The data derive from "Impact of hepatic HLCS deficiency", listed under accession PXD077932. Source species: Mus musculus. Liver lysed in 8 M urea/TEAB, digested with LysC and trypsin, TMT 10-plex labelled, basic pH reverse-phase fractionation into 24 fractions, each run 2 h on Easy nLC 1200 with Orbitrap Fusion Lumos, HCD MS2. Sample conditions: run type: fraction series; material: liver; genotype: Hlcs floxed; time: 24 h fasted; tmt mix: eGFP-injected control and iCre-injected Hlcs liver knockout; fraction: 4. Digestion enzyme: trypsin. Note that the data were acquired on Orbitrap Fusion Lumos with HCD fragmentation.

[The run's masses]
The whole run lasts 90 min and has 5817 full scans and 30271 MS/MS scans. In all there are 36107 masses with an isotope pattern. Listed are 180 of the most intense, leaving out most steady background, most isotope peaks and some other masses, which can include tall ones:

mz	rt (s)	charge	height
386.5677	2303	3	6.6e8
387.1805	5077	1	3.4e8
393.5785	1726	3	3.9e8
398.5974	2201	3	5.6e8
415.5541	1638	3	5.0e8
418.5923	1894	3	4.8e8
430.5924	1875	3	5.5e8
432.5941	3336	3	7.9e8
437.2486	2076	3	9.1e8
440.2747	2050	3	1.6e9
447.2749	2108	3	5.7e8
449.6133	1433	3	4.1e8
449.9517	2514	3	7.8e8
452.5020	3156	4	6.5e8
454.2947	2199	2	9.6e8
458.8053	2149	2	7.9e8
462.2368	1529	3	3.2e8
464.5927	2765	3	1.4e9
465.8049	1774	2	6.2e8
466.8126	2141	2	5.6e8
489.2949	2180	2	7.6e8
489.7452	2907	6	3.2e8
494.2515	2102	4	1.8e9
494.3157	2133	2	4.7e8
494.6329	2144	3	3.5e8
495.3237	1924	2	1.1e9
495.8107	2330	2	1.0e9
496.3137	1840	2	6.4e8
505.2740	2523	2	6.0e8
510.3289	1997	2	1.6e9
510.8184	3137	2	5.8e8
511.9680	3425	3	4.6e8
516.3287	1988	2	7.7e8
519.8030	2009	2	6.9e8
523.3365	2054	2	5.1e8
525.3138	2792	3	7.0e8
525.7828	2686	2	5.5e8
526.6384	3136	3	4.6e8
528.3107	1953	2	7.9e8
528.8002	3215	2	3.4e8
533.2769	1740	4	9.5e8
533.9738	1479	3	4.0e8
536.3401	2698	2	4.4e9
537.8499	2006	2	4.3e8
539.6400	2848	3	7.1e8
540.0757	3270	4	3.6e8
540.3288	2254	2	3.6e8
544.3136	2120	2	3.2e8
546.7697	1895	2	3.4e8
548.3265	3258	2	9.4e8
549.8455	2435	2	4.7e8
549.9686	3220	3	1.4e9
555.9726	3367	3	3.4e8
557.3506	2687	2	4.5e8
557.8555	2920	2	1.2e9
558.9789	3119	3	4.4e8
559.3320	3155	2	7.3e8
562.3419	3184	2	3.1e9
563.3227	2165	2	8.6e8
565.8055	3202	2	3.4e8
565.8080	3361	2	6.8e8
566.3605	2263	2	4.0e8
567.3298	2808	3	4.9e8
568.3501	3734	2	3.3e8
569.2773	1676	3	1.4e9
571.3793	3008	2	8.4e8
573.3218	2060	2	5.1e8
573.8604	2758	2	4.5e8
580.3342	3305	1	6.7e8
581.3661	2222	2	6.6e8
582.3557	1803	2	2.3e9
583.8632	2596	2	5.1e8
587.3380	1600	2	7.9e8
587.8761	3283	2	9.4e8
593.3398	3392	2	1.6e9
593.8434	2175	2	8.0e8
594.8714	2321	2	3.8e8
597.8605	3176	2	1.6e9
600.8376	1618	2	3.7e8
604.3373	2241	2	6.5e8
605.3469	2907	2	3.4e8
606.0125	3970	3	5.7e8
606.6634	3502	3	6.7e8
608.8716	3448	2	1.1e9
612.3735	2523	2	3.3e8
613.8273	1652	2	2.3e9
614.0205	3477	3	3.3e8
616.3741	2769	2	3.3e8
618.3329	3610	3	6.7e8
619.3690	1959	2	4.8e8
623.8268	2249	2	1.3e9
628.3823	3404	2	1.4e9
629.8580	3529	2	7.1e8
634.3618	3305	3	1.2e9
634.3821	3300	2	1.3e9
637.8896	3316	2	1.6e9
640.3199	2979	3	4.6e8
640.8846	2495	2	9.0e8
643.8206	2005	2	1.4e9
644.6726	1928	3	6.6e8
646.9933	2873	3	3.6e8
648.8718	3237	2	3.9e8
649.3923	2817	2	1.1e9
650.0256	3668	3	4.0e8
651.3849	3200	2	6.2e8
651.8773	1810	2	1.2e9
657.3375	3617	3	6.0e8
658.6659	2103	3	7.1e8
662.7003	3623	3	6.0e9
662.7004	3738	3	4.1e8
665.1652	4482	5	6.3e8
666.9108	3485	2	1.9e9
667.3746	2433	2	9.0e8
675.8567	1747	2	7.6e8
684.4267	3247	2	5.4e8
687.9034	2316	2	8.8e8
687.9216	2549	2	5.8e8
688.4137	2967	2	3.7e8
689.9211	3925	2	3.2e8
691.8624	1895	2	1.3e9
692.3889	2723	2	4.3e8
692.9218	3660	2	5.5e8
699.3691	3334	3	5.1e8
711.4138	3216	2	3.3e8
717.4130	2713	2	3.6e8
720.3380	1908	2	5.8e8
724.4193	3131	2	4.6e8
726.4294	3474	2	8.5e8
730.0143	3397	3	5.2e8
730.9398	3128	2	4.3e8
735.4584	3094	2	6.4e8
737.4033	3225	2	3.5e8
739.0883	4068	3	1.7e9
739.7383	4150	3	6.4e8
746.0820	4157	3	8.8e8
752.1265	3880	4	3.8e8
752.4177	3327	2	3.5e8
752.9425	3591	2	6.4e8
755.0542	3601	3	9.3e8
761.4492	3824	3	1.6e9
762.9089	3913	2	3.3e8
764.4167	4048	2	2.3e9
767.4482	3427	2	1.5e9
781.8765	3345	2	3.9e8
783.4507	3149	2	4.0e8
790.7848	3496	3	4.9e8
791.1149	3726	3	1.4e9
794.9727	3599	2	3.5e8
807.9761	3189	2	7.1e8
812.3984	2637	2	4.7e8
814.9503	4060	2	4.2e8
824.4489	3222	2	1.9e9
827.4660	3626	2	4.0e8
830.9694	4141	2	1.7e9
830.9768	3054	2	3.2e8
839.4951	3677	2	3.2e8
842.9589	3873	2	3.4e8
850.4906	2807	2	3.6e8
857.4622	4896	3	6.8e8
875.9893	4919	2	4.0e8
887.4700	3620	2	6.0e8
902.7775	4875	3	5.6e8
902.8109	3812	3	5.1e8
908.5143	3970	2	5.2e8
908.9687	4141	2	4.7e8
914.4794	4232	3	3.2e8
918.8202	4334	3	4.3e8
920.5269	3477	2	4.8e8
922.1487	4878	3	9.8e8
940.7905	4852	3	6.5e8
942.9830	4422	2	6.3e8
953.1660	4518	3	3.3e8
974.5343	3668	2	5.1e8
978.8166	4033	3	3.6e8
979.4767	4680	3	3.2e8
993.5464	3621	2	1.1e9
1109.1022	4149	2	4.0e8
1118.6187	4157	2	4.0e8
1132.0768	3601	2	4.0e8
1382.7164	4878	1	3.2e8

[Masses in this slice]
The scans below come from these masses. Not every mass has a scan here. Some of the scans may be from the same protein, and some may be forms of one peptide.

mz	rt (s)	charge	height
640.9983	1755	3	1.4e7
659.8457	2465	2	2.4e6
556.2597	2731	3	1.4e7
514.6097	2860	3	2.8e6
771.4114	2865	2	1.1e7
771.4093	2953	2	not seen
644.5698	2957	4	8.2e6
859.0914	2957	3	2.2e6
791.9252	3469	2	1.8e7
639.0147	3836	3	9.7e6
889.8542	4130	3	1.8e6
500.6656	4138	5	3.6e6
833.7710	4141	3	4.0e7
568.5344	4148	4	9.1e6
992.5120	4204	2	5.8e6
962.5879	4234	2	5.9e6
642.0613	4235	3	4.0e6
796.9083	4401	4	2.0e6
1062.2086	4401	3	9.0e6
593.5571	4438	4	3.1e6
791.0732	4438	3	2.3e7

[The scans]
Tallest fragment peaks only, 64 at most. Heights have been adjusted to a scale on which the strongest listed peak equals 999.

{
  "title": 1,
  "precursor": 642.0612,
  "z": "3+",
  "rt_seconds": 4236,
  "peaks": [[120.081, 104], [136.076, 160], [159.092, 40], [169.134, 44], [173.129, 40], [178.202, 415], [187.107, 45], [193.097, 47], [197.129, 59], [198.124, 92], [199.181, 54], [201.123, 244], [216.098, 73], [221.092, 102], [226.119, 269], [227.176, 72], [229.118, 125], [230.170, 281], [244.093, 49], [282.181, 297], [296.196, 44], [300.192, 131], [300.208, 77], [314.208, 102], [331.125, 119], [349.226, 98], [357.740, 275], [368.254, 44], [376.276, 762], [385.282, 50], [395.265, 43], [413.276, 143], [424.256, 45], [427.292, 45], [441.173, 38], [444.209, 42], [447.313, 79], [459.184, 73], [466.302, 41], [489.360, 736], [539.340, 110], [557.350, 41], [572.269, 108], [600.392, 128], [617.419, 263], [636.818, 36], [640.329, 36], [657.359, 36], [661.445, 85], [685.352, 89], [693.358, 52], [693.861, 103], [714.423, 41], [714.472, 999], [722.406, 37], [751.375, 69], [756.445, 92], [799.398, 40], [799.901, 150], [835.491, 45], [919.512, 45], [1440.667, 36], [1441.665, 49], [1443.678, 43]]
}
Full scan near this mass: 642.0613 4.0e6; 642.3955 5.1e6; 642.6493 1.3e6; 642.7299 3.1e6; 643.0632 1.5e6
Assignments:
376.28: y1
489.36: y2
617.42: y3
714.47: y4
357.74: y4²⁺
187.11: b2
300.19: b3
413.28: b4
600.39: y3-NH3
349.23: y4-NH3²⁺
282.18: b3-H2O
395.27: b4-H2O
385.28: a4
173.13: internal SI-CO
198.12: internal PQ-CO
199.18: internal IL-CO
201.12: internal SI
216.10: internal SQ
226.12: internal PQ
227.18: internal IL
229.12: internal DL
244.09: internal QD
296.20: internal SIL-H2O
314.21: internal SIL
331.13: internal SQD
427.29: internal SILI
444.21: internal SQDL
230.17: cleaved tag
Possible identities:
1. VSILIGASQDLIPQLK(+229.16), 0.90
From: Catechol O-methyltransferase (Comt, O88587)

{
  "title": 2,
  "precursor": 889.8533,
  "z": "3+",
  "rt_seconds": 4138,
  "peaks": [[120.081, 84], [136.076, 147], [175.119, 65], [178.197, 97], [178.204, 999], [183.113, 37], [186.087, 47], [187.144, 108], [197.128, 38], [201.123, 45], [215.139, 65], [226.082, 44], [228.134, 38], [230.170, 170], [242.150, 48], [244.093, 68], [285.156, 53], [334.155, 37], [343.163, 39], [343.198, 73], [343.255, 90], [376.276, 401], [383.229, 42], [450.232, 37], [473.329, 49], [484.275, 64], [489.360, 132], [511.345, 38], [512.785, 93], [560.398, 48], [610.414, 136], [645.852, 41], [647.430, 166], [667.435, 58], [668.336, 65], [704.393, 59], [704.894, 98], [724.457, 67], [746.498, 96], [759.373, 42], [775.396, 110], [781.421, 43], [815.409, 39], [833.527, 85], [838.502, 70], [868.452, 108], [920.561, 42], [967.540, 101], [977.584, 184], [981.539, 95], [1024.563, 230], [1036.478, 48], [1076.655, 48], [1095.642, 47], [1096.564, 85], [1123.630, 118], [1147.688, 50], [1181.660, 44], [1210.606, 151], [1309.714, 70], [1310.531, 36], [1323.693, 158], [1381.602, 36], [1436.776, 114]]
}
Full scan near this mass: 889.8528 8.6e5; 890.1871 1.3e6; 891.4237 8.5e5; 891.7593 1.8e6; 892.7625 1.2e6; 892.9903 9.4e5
Assignments:
376.28: y1
489.36: y2
560.40: y3
647.43: y4
746.50: y5
833.53: y6
920.56: y7
977.58: y8
1076.66: y9
1147.69: y10
343.26: b1
511.35: b3
610.41: b4
667.44: b5
724.46: b6
838.50: b7
967.54: b8
1024.56: b9
1123.63: b10
1095.64: a10
228.13: internal AVG
285.16: internal VGQ
343.16: internal EGVG
230.17: cleaved tag
Possible identities:
1. (+229.16)-LPAVGGNEGVGQVIAVGSSVSALK(+229.16), 0.99
From: Enoyl-[acyl-carrier-protein] reductase, mitochondrial (Mecr, Q9DCS3)

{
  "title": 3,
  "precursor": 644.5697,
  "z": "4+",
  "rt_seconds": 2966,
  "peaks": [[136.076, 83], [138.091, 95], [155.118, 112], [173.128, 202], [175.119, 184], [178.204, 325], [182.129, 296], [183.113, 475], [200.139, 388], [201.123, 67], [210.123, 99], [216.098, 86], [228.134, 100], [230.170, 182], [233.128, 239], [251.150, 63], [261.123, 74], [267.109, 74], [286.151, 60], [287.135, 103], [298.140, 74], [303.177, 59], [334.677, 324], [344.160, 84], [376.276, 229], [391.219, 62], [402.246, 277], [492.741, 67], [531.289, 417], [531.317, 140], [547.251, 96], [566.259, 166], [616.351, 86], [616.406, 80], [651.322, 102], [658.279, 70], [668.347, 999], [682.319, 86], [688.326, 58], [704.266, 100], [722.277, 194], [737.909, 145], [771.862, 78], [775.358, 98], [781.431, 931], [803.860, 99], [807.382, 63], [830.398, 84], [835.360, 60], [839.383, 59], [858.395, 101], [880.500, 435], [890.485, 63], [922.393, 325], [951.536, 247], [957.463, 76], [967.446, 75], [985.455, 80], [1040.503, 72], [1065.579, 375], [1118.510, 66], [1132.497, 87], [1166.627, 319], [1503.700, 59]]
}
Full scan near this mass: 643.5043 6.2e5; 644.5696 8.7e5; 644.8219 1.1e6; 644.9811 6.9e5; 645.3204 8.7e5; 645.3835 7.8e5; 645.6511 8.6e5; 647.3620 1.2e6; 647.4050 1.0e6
Assignments:
175.12: y1
303.18: y2
402.25: y3
531.29: y4
668.35: y5
334.68: y5²⁺
781.43: y6
391.22: y6²⁺
880.50: y7
951.54: y8
1065.58: y9
1166.63: y10
228.13: b2
286.15: y2-NH3
651.32: y5-NH3
210.12: b2-H2O
298.14: b3-NH3
985.46: b9-NH3
492.74: b9-H2O²⁺
1132.50: b10-NH3
566.26: b10-H2O²⁺
803.86: b14-H2O²⁺
839.38: b15-H2O²⁺
200.14: a2
173.13: internal SL-CO
183.11: internal SL-H2O
201.12: internal SL
216.10: internal TN
233.13: internal PY-CO
251.15: internal IH
261.12: internal PY
267.11: internal HE
287.14: internal TNA
547.25: internal PYTNA
136.08: Y immonium
Possible identities:
1. QVSLSDRESM(+15.99)PYTNAVIHEVQR, 0.98
From: Cytochrome P450 2J5 (Cyp2j5, O54749)

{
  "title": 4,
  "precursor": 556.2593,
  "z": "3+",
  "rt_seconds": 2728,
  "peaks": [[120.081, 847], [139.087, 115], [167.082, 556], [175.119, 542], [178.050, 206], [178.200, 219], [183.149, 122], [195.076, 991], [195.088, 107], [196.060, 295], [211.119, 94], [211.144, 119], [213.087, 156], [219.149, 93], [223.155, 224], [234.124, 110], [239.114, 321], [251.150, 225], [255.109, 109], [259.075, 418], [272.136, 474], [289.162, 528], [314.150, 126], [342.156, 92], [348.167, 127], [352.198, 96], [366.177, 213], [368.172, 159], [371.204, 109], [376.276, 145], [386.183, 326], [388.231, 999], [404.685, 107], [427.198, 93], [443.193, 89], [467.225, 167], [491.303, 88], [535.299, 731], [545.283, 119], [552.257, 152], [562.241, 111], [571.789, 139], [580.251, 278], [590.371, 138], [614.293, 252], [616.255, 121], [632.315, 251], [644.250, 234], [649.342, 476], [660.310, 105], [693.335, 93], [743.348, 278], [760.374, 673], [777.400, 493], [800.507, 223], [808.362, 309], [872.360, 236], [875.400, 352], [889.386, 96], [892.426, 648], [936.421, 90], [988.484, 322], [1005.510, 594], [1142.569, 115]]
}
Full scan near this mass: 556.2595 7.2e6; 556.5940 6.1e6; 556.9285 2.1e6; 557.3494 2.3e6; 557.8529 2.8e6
Assignments:
175.12: y1
289.16: y2
388.23: y3
535.30: y4
649.34: y5
777.40: y6
892.43: y7
1005.51: y8
1142.57: y9
571.79: y9²⁺
272.14: y2-NH3
371.20: y3-NH3
632.32: y5-NH3
760.37: y6-NH3
875.40: y7-NH3
988.48: y8-NH3
213.09: b2-CH4SO
259.08: b2-H2O
644.25: b5-H2O
872.36: b7-H2O
211.12: internal TH-CO
223.16: internal HL-CO
239.11: internal TH
251.15: internal HL
352.20: internal THL
366.18: internal HLD
368.17: internal FTH-H2O
386.18: internal FTH
467.23: internal THLD
120.08: F immonium
Possible identities:
1. EM(+15.99)FTHLDQNFVNR, 0.99
From: Cytochrome P450 2J5 (Cyp2j5, O54749)

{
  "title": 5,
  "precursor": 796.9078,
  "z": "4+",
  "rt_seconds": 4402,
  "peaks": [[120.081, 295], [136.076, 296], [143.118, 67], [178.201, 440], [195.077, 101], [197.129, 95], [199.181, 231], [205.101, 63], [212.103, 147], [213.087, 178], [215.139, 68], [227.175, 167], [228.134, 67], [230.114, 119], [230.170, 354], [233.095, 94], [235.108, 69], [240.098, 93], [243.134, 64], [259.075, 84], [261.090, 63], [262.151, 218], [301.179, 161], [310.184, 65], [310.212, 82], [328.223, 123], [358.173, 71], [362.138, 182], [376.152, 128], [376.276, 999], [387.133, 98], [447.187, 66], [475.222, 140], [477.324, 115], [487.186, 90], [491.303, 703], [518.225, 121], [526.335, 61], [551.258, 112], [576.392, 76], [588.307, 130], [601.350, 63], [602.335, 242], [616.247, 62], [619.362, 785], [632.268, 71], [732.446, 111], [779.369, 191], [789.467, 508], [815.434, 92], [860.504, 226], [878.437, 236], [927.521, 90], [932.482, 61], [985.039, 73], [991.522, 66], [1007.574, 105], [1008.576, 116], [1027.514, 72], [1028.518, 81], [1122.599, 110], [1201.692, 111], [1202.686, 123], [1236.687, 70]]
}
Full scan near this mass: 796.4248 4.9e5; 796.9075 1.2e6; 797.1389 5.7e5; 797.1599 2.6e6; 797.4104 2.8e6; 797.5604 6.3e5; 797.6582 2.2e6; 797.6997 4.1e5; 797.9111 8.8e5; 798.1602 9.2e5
Assignments:
376.28: y1
491.30: y2
619.36: y3
310.18: y3²⁺
732.45: y4
789.47: y5
860.50: y6
1007.57: y7
1122.60: y8
227.18: b2
328.22: b3
588.31: b5
815.43: b7
1027.51: b9
601.35: y3-H2O
602.34: y3-NH3
301.18: y3-H2O²⁺
310.21: b3-H2O
199.18: a2
197.13: internal LT-H2O
205.10: internal TM-CO
212.10: internal NP
213.09: internal PD
215.14: internal LT
228.13: internal IN
230.11: internal TQ
233.10: internal TM
235.11: internal YA
243.13: internal EI
261.09: internal ME
358.17: internal TQQ
362.14: internal TME
376.15: internal PDY
447.19: internal PDYA
475.22: internal LTME
518.23: internal PDYAA
120.08: F immonium
136.08: Y immonium
230.17: cleaved tag
1008.58: y7 isotope
1028.52: b9 isotope
Possible identities:
1. LLTMEINPDYAAITQQM(+15.99)LDFAGLQDK(+229.16), 0.98
From: Catechol O-methyltransferase (Comt, O88587)

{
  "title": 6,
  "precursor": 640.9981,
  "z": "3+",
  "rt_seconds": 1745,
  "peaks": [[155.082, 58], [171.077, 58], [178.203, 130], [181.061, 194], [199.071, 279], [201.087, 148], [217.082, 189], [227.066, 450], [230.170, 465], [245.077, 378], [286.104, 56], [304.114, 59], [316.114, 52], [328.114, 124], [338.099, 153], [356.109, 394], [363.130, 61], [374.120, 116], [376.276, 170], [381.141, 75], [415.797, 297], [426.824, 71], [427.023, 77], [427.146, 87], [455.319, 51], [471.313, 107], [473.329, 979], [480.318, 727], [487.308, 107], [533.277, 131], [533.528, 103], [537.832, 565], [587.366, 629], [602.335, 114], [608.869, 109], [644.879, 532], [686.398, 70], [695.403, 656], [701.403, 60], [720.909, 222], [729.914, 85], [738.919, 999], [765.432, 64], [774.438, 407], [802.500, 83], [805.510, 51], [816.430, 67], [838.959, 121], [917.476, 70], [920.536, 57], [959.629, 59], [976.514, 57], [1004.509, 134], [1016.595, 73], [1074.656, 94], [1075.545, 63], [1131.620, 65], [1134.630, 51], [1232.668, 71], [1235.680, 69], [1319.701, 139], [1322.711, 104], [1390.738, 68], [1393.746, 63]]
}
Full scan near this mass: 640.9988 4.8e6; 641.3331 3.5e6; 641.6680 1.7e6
Assignments: none made
Possible identities: none found

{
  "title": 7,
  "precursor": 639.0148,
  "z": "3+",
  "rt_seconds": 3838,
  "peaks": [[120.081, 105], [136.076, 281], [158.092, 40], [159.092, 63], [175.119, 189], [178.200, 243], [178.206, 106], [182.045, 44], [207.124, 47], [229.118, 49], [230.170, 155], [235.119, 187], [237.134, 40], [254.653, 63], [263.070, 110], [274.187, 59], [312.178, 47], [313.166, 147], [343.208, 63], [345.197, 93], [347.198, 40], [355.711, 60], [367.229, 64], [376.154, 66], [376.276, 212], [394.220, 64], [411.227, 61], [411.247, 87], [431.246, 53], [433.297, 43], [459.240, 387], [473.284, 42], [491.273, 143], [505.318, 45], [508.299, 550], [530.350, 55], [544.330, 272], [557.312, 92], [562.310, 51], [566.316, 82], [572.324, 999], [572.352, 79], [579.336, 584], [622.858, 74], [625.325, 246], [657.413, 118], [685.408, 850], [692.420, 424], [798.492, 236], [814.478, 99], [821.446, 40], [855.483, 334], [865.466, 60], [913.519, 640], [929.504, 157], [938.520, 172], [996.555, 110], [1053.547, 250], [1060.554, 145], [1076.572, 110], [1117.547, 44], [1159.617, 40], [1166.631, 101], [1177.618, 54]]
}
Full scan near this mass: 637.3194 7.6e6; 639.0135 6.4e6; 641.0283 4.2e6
Assignments:
175.12: y1
274.19: y2
411.25: y3
508.30: y4
254.65: y4²⁺
579.34: y5
692.42: y6
855.48: y7
1117.55: y9
345.20: b1
459.24: b2
572.32: b3
685.41: b4
798.49: b5
913.52: b6
1060.55: b7
158.09: y1-NH3
394.22: y3-NH3
491.27: y4-NH3
562.31: y5-NH3
938.52: y8-CH4SO
1053.55: y9-CH4SO
1166.63: y10-CH4SO
996.56: b7-CH4SO
1159.62: b8-CH4SO
431.25: a2
544.33: a3
657.41: a4
207.12: internal PH-CO
229.12: internal LD
235.12: internal PH
237.13: internal HV
263.07: internal DM(+15.99)
376.15: internal LDM(+15.99)
136.08: Y immonium
230.17: cleaved tag
Possible identities:
1. (+229.16)-DNLLLDM(+15.99)YLAPHVR, 0.99
From: COP9 signalosome complex subunit 1 (Gps1, G3UXW9)

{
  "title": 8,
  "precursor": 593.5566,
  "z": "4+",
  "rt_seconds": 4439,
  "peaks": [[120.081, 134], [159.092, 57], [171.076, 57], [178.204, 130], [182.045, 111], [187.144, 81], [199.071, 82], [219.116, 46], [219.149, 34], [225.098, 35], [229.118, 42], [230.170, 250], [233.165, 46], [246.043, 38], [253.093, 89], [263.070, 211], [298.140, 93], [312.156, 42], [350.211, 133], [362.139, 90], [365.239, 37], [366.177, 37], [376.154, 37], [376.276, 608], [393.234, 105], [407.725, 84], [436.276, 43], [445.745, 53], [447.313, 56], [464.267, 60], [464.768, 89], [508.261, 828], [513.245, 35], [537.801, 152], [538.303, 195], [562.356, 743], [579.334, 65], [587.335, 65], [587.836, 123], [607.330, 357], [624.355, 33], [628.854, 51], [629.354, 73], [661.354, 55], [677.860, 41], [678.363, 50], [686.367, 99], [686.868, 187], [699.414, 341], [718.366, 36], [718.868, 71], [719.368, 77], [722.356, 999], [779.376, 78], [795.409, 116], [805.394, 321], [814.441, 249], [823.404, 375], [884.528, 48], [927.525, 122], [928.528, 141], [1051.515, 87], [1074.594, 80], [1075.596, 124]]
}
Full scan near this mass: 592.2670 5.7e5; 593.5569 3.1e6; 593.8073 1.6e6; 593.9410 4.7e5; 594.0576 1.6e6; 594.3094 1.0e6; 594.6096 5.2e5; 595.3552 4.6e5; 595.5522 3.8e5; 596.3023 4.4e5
Assignments:
376.28: y1
562.36: y2
699.41: y3
350.21: y3²⁺
814.44: y4
407.73: y4²⁺
927.53: y5
464.27: y5²⁺
1074.59: y6
537.80: y6²⁺
587.34: y7²⁺
718.37: y9²⁺
393.23: b1
508.26: b2
607.33: b3
722.36: b4
823.40: b5
1051.52: b7
686.37: y9-CH4SO²⁺
805.39: b5-H2O
365.24: a1
579.33: a3
795.41: a5
225.10: internal DH-CO
229.12: internal LD
253.09: internal DH
263.07: internal DM(+15.99)
362.14: internal DM(+15.99)V
366.18: internal LDH
376.15: internal LDM(+15.99)
513.25: internal FLDH
120.08: F immonium
159.09: W immonium
230.17: cleaved tag
538.30: y6²⁺ isotope
928.53: y5 isotope
Possible identities:
1. (+229.16)-YDVDTLDM(+15.99)VFLDHWK(+229.16), 0.99
From: Catechol O-methyltransferase (Comt, O88587)

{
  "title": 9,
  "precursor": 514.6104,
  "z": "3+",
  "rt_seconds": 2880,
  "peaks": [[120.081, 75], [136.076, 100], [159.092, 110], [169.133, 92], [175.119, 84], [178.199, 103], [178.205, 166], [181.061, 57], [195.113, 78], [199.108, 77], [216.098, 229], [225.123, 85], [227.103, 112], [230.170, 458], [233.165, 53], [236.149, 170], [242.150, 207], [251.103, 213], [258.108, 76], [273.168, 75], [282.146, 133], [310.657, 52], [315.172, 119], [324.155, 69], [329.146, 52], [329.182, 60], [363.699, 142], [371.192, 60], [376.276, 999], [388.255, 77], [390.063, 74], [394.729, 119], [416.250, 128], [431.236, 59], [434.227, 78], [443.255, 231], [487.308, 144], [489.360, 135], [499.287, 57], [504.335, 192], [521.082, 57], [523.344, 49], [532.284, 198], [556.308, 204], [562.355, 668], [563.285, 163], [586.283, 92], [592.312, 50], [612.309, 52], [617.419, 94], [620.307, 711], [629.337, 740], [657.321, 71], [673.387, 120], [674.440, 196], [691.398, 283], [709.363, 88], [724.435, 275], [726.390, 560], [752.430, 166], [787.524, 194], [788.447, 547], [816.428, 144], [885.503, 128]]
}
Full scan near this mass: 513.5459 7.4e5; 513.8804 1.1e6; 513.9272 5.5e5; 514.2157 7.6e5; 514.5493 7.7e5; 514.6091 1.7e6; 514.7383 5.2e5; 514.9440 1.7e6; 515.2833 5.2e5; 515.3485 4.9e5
Assignments:
175.12: y1
431.24: y4
532.28: y5
629.34: y6
315.17: y6²⁺
726.39: y7
363.70: y7²⁺
416.25: b1
563.29: b2
620.31: b3
816.43: b5
612.31: y6-NH3
709.36: y7-NH3
499.29: b2-CH4SO
556.31: b3-CH4SO
752.43: b5-CH4SO
388.26: a1
592.31: a3
159.09: W immonium
230.17: cleaved tag
Possible identities:
1. (+229.16)-WM(+15.99)GPVPPTANAR, 0.99
From: Glutathione S-transferase kappa 1 (Gstk1, Q9DCM2)

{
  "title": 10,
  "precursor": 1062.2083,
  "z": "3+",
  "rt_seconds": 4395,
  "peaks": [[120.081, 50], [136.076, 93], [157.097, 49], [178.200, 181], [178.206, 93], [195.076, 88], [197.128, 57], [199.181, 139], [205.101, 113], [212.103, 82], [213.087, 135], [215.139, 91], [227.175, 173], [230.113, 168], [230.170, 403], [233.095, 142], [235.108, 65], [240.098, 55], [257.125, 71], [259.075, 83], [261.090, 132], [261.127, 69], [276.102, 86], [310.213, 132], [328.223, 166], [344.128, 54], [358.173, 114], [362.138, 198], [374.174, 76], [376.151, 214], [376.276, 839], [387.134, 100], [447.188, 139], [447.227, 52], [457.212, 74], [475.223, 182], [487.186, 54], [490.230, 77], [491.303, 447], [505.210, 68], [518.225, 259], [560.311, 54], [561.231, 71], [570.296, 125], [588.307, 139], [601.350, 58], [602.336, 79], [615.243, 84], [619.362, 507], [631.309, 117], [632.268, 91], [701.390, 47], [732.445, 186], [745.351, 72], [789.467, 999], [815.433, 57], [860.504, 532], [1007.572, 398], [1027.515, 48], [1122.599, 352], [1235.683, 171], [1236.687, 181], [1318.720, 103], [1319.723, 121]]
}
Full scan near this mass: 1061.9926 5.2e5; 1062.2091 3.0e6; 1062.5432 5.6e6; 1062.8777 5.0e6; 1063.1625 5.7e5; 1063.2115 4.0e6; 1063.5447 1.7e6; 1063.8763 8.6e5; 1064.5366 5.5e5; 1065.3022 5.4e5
The same neutral mass as scan 5, at another charge and at about the same time. The peaks in common include scan 5's y1, y2, y3, y4, y5, y6, y7 and y8.
Assignments:
376.28: y1
491.30: y2
619.36: y3
732.45: y4
789.47: y5
860.50: y6
1007.57: y7
1122.60: y8
1235.68: y9
227.18: b2
328.22: b3
588.31: b5
701.39: b6
815.43: b7
1027.52: b9
601.35: y3-H2O
602.34: y3-NH3
1318.72: y10-CH4SO
310.21: b3-H2O
570.30: b5-H2O
199.18: a2
560.31: a5
197.13: internal LT-H2O
205.10: internal TM-CO
212.10: internal NP
213.09: internal PD
215.14: internal LT
230.11: internal TQ
233.10: internal TM
235.11: internal YA
257.13: internal QQ
261.09: internal ME
261.13: internal M(+15.99)L
276.10: internal QM(+15.99)
344.13: internal TME-H2O
358.17: internal TQQ
362.14: internal TME
374.17: internal MEI
376.15: internal PDY
447.19: internal PDYA
447.23: internal LDFA
475.22: internal LTME
505.21: internal TQQM(+15.99)
518.23: internal PDYAA
631.31: internal PDYAAI
120.08: F immonium
136.08: Y immonium
230.17: cleaved tag
1236.69: y9 isotope
1319.72: y10-CH4SO isotope
Possible identities:
1. LLTMEINPDYAAITQQM(+15.99)LDFAGLQDK(+229.16), 0.99
From: Catechol O-methyltransferase (Comt, O88587)

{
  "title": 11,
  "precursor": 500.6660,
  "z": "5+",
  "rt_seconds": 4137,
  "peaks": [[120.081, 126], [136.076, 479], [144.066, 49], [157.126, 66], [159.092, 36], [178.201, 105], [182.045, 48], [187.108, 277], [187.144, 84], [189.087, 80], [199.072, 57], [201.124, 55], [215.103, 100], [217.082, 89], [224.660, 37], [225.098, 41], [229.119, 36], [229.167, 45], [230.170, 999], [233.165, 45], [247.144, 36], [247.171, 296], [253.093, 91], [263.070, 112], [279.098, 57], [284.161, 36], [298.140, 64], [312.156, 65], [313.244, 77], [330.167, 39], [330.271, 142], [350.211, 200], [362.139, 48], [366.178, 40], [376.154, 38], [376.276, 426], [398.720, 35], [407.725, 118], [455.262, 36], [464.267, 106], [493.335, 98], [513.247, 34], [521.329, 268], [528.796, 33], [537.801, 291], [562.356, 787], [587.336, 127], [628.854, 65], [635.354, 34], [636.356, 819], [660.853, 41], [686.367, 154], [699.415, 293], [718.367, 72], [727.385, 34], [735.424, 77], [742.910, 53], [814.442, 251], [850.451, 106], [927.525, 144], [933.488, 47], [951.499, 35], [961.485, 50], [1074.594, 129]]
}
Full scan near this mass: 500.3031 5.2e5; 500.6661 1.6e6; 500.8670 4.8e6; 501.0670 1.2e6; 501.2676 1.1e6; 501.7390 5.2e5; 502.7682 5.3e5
Against scan 8, the neutral mass is about 128.10 Da heavier. Shared peaks include that scan's y4, y4²⁺, y5, y5²⁺, y6, y6²⁺, y7²⁺ and y9²⁺. Shifted by that mass: that scan's b1 to 521.33 (b2 here), b2 to 636.36 (b3 here), b3 to 735.42 (b4 here), b4 to 850.45 (b5 here), b5 to 951.50 (b6 here).
Assignments:
376.28: y1
562.36: y2
699.42: y3
350.21: y3²⁺
814.44: y4
407.73: y4²⁺
927.53: y5
464.27: y5²⁺
1074.59: y6
537.80: y6²⁺
587.34: y7²⁺
660.85: y8²⁺
718.37: y9²⁺
521.33: b2
636.36: b3
735.42: b4
850.45: b5
951.50: b6
398.72: y4-H2O²⁺
455.26: y5-H2O²⁺
528.80: y6-H2O²⁺
628.85: y8-CH4SO²⁺
686.37: y9-CH4SO²⁺
933.49: b6-H2O
330.27: a1
493.34: a2
187.11: internal DV-CO
189.09: internal DT-CO
199.07: internal DT-H2O
201.12: internal LD-CO
215.10: internal DV
217.08: internal DT
225.10: internal DH-CO
229.12: internal LD
247.14: internal VF
253.09: internal DH
263.07: internal DM(+15.99)
279.10: internal YD
312.16: internal DTL-H2O
330.17: internal DTL
362.14: internal DM(+15.99)V
366.18: internal LDH
376.15: internal LDM(+15.99)
513.25: internal FLDH
120.08: F immonium
136.08: Y immonium
159.09: W immonium
230.17: cleaved tag
Possible identities:
1. K(+229.16)YDVDTLDM(+15.99)VFLDHWK(+229.16), 0.99
From: Catechol O-methyltransferase (Comt, O88587)

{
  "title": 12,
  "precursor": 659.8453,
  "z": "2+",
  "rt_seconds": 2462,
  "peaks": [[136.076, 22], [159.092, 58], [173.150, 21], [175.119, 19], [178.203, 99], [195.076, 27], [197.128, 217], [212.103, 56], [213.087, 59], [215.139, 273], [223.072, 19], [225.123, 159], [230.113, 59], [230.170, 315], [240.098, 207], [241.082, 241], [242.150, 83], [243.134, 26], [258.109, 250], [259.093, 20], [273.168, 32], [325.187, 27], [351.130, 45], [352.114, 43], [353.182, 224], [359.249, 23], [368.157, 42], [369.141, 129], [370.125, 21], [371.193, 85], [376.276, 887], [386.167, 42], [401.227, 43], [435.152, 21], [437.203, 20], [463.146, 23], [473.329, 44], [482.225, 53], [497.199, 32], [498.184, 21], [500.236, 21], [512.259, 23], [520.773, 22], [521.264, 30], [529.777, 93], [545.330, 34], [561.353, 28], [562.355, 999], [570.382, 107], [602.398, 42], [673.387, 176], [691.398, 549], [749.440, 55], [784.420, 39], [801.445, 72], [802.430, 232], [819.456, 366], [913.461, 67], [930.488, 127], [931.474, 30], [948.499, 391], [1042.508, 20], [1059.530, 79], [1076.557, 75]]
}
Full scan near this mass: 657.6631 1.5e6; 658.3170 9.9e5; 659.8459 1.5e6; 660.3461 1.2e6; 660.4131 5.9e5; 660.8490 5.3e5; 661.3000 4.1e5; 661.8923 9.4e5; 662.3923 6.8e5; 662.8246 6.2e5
Assignments:
376.28: y1
562.36: y2
691.40: y3
819.46: y4
948.50: y5
1076.56: y6
243.13: b2
371.19: b3
500.24: b4
359.25: y1-NH3
545.33: y2-NH3
673.39: y3-H2O
801.45: y4-H2O
802.43: y4-NH3
401.23: y4-H2O²⁺
930.49: y5-H2O
931.47: y5-NH3
1059.53: y6-NH3
529.78: y6-H2O²⁺
225.12: b2-H2O
353.18: b3-H2O
482.23: b4-H2O
215.14: a2
230.11: internal QE-CO
240.10: internal QE-H2O
242.15: internal LQ
258.11: internal QE
368.16: internal QEQ-H2O
386.17: internal QEQ
159.09: W immonium
230.17: cleaved tag
Possible identities:
1. ELQEQEWK(+229.16), 0.99
From: Intersectin-2 (Itsn2, Q9Z0R6)

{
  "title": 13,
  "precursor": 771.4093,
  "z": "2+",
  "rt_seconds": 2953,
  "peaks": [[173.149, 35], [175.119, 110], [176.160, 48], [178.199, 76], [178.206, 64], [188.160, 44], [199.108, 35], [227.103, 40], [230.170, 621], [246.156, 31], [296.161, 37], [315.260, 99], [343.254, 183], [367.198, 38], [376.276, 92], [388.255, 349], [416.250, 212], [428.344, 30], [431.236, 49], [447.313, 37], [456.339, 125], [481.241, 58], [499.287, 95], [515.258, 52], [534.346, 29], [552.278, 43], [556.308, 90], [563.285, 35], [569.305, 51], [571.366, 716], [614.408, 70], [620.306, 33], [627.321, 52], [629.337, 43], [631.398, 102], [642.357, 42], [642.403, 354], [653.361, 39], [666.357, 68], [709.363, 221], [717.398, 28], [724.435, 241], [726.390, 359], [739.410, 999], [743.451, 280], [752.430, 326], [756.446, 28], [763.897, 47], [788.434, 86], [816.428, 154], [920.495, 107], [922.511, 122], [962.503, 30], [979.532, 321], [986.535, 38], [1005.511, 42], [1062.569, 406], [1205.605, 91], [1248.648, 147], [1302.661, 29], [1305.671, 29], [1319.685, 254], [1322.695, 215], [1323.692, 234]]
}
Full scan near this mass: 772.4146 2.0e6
Same neutral mass as scan 9, at another charge. Shared peaks include scan 9's b1, b2, b3, b5, y1, y4, y6 and y7.
Assignments:
175.12: y1
246.16: y2
431.24: y4
629.34: y6
726.39: y7
922.51: y9
979.53: y10
416.25: b1
563.29: b2
620.31: b3
816.43: b5
515.26: y5-NH3
709.36: y7-NH3
962.50: y10-NH3
1062.57: y11-CH4SO
499.29: b2-CH4SO
556.31: b3-CH4SO
653.36: b4-CH4SO
752.43: b5-CH4SO
388.26: a1
788.43: a5
739.41: precursor-CH4SO²⁺
296.16: internal PPT
367.20: internal PPTA
481.24: internal PPTAN
552.28: internal PPTANA
230.17: cleaved tag
Possible identities:
1. (+229.16)-WM(+15.99)GPVPPTANAR, 0.99
From: Glutathione S-transferase kappa 1 (Gstk1, Q9DCM2)

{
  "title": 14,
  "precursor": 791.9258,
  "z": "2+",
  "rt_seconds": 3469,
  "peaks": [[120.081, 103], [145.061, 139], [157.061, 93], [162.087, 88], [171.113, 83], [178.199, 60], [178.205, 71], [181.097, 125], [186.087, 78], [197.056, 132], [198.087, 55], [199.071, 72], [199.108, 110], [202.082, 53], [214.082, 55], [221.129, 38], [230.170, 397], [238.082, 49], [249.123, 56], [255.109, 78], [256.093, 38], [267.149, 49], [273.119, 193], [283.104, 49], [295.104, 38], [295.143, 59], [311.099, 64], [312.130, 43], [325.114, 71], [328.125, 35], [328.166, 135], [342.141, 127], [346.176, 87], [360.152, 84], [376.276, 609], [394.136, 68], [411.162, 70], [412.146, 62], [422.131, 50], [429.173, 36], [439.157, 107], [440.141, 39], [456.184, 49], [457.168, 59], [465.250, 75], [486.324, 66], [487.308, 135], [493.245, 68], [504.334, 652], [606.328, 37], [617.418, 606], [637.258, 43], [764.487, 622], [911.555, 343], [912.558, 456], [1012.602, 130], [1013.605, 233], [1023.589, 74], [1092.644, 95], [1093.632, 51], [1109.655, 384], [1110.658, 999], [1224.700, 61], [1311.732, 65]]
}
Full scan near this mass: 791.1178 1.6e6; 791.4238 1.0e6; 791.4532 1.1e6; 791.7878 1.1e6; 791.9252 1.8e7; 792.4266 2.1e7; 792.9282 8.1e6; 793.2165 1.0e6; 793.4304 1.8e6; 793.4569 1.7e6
Assignments:
376.28: y1
504.33: y2
617.42: y3
764.49: y4
911.56: y5
1012.60: y6
1109.66: y7
145.06: b2
273.12: b3
360.15: b4
486.32: y2-H2O
487.31: y2-NH3
255.11: b3-H2O
256.09: b3-NH3
342.14: b4-H2O
456.18: b5-H2O
457.17: b5-NH3
171.11: internal PT-CO
181.10: internal PT-H2O
186.09: internal GQ
199.11: internal PT
202.08: internal SN
221.13: internal TF-CO
249.12: internal TF
267.15: internal FF-CO
295.14: internal FF
328.17: internal PTF-H2O
346.18: internal PTF
493.25: internal PTFF
606.33: internal PTFFL
120.08: F immonium
230.17: cleaved tag
Possible identities:
1. SGQSNPTFFLQK(+229.16), 0.99
From: Acyl-CoA dehydrogenase family member 11 (Acad11, Q80XL6)

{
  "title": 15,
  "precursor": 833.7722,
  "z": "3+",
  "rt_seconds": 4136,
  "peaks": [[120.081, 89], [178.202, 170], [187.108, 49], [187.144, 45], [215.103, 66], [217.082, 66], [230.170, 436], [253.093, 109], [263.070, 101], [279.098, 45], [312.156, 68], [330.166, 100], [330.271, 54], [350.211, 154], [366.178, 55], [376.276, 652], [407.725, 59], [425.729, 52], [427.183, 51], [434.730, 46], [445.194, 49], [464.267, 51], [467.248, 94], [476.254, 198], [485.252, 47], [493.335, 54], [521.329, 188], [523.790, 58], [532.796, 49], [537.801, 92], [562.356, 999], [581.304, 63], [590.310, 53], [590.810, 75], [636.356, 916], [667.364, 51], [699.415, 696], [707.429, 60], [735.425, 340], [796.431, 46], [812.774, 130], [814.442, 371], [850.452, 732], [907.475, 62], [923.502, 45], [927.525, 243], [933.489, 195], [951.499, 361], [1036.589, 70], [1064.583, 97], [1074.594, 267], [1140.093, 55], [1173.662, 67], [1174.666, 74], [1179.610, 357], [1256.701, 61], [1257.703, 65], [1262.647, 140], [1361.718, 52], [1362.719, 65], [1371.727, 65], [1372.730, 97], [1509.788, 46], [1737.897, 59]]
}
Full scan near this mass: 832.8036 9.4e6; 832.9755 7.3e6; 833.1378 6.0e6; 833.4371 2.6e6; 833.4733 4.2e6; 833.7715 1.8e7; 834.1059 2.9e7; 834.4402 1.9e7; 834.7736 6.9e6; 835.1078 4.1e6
The same neutral mass as scan 11, at another charge and at about the same time. Shared peaks include scan 11's y3, y3²⁺, y4, y4²⁺, y5, y5²⁺, y6 and y6²⁺.
Assignments:
376.28: y1
562.36: y2
699.42: y3
350.21: y3²⁺
814.44: y4
407.73: y4²⁺
927.53: y5
464.27: y5²⁺
1074.59: y6
537.80: y6²⁺
1173.66: y7
521.33: b2
636.36: b3
735.43: b4
850.45: b5
425.73: b5²⁺
951.50: b6
476.25: b6²⁺
1064.58: b7
532.80: b7²⁺
1179.61: b8
590.31: b8²⁺
796.43: y4-H2O
1256.70: y8-CH4SO
1371.73: y9-CH4SO
933.49: b6-H2O
467.25: b6-H2O²⁺
523.79: b7-H2O²⁺
581.30: b8-H2O²⁺
1262.65: b9-CH4SO
1361.72: b10-CH4SO
330.27: a1
493.34: a2
707.43: a4
923.50: a6
1036.59: a7
187.11: internal DV-CO
215.10: internal DV
217.08: internal DT
253.09: internal DH
263.07: internal DM(+15.99)
279.10: internal YD
312.16: internal DTL-H2O
330.17: internal DTL
366.18: internal LDH
445.19: internal DTLD
120.08: F immonium
230.17: cleaved tag
590.81: b8²⁺ isotope
1174.67: y7 isotope
1257.70: y8-CH4SO isotope
1362.72: b10-CH4SO isotope
1372.73: y9-CH4SO isotope
Possible identities:
1. K(+229.16)YDVDTLDM(+15.99)VFLDHWK(+229.16), 0.90
2. (+229.16)-KYDVDTLDM(+15.99)VFLDHWK(+229.16), 0.05
Same sequence; the site is what is uncertain.
From: Catechol O-methyltransferase (Comt, O88587)

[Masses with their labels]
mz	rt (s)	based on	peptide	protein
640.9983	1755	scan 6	unlabelled	-
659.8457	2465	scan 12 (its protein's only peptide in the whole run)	ELQEQEWK(+229.16)	Itsn2 (rests on one peptide)
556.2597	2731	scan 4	EM(+15.99)FTHLDQNFVNR	Cyp2j5
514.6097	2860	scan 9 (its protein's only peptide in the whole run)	(+229.16)-WM(+15.99)GPVPPTANAR	Gstk1 (rests on one peptide)
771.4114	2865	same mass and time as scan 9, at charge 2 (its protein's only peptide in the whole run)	(+229.16)-WM(+15.99)GPVPPTANAR	Gstk1 (rests on one peptide)
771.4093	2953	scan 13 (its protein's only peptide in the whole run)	(+229.16)-WM(+15.99)GPVPPTANAR	Gstk1 (rests on one peptide)
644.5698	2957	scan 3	QVSLSDRESM(+15.99)PYTNAVIHEVQR	Cyp2j5
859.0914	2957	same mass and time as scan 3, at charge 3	QVSLSDRESM(+15.99)PYTNAVIHEVQR	Cyp2j5
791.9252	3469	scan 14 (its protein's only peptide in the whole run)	SGQSNPTFFLQK(+229.16)	Acad11 (rests on one peptide)
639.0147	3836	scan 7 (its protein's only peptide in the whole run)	(+229.16)-DNLLLDM(+15.99)YLAPHVR	Gps1 (rests on one peptide)
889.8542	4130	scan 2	(+229.16)-LPAVGGNEGVGQVIAVGSSVSALK(+229.16)	Mecr
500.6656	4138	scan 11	K(+229.16)YDVDTLDM(+15.99)VFLDHWK(+229.16)	Comt
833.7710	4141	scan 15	K(+229.16)YDVDTLDM(+15.99)VFLDHWK(+229.16) (site uncertain)	Comt
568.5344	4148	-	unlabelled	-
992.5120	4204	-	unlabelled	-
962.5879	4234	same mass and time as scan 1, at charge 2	VSILIGASQDLIPQLK(+229.16)	Comt
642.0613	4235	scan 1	VSILIGASQDLIPQLK(+229.16)	Comt
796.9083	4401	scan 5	LLTMEINPDYAAITQQM(+15.99)LDFAGLQDK(+229.16)	Comt
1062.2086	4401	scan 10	LLTMEINPDYAAITQQM(+15.99)LDFAGLQDK(+229.16)	Comt
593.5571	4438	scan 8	(+229.16)-YDVDTLDM(+15.99)VFLDHWK(+229.16)	Comt
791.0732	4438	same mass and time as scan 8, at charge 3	(+229.16)-YDVDTLDM(+15.99)VFLDHWK(+229.16)	Comt

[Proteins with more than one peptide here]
- Scans 1, 5, 8, 10, 11 and 15: 4 peptides of Catechol O-methyltransferase (Comt, O88587). These scans cover residues 129-170 and 172-187 of its 265 residues.
- Scans 3 and 4: 2 peptides of Cytochrome P450 2J5 (Cyp2j5, O54749). These scans cover residues 99-111 and 349-370 of its 501 residues.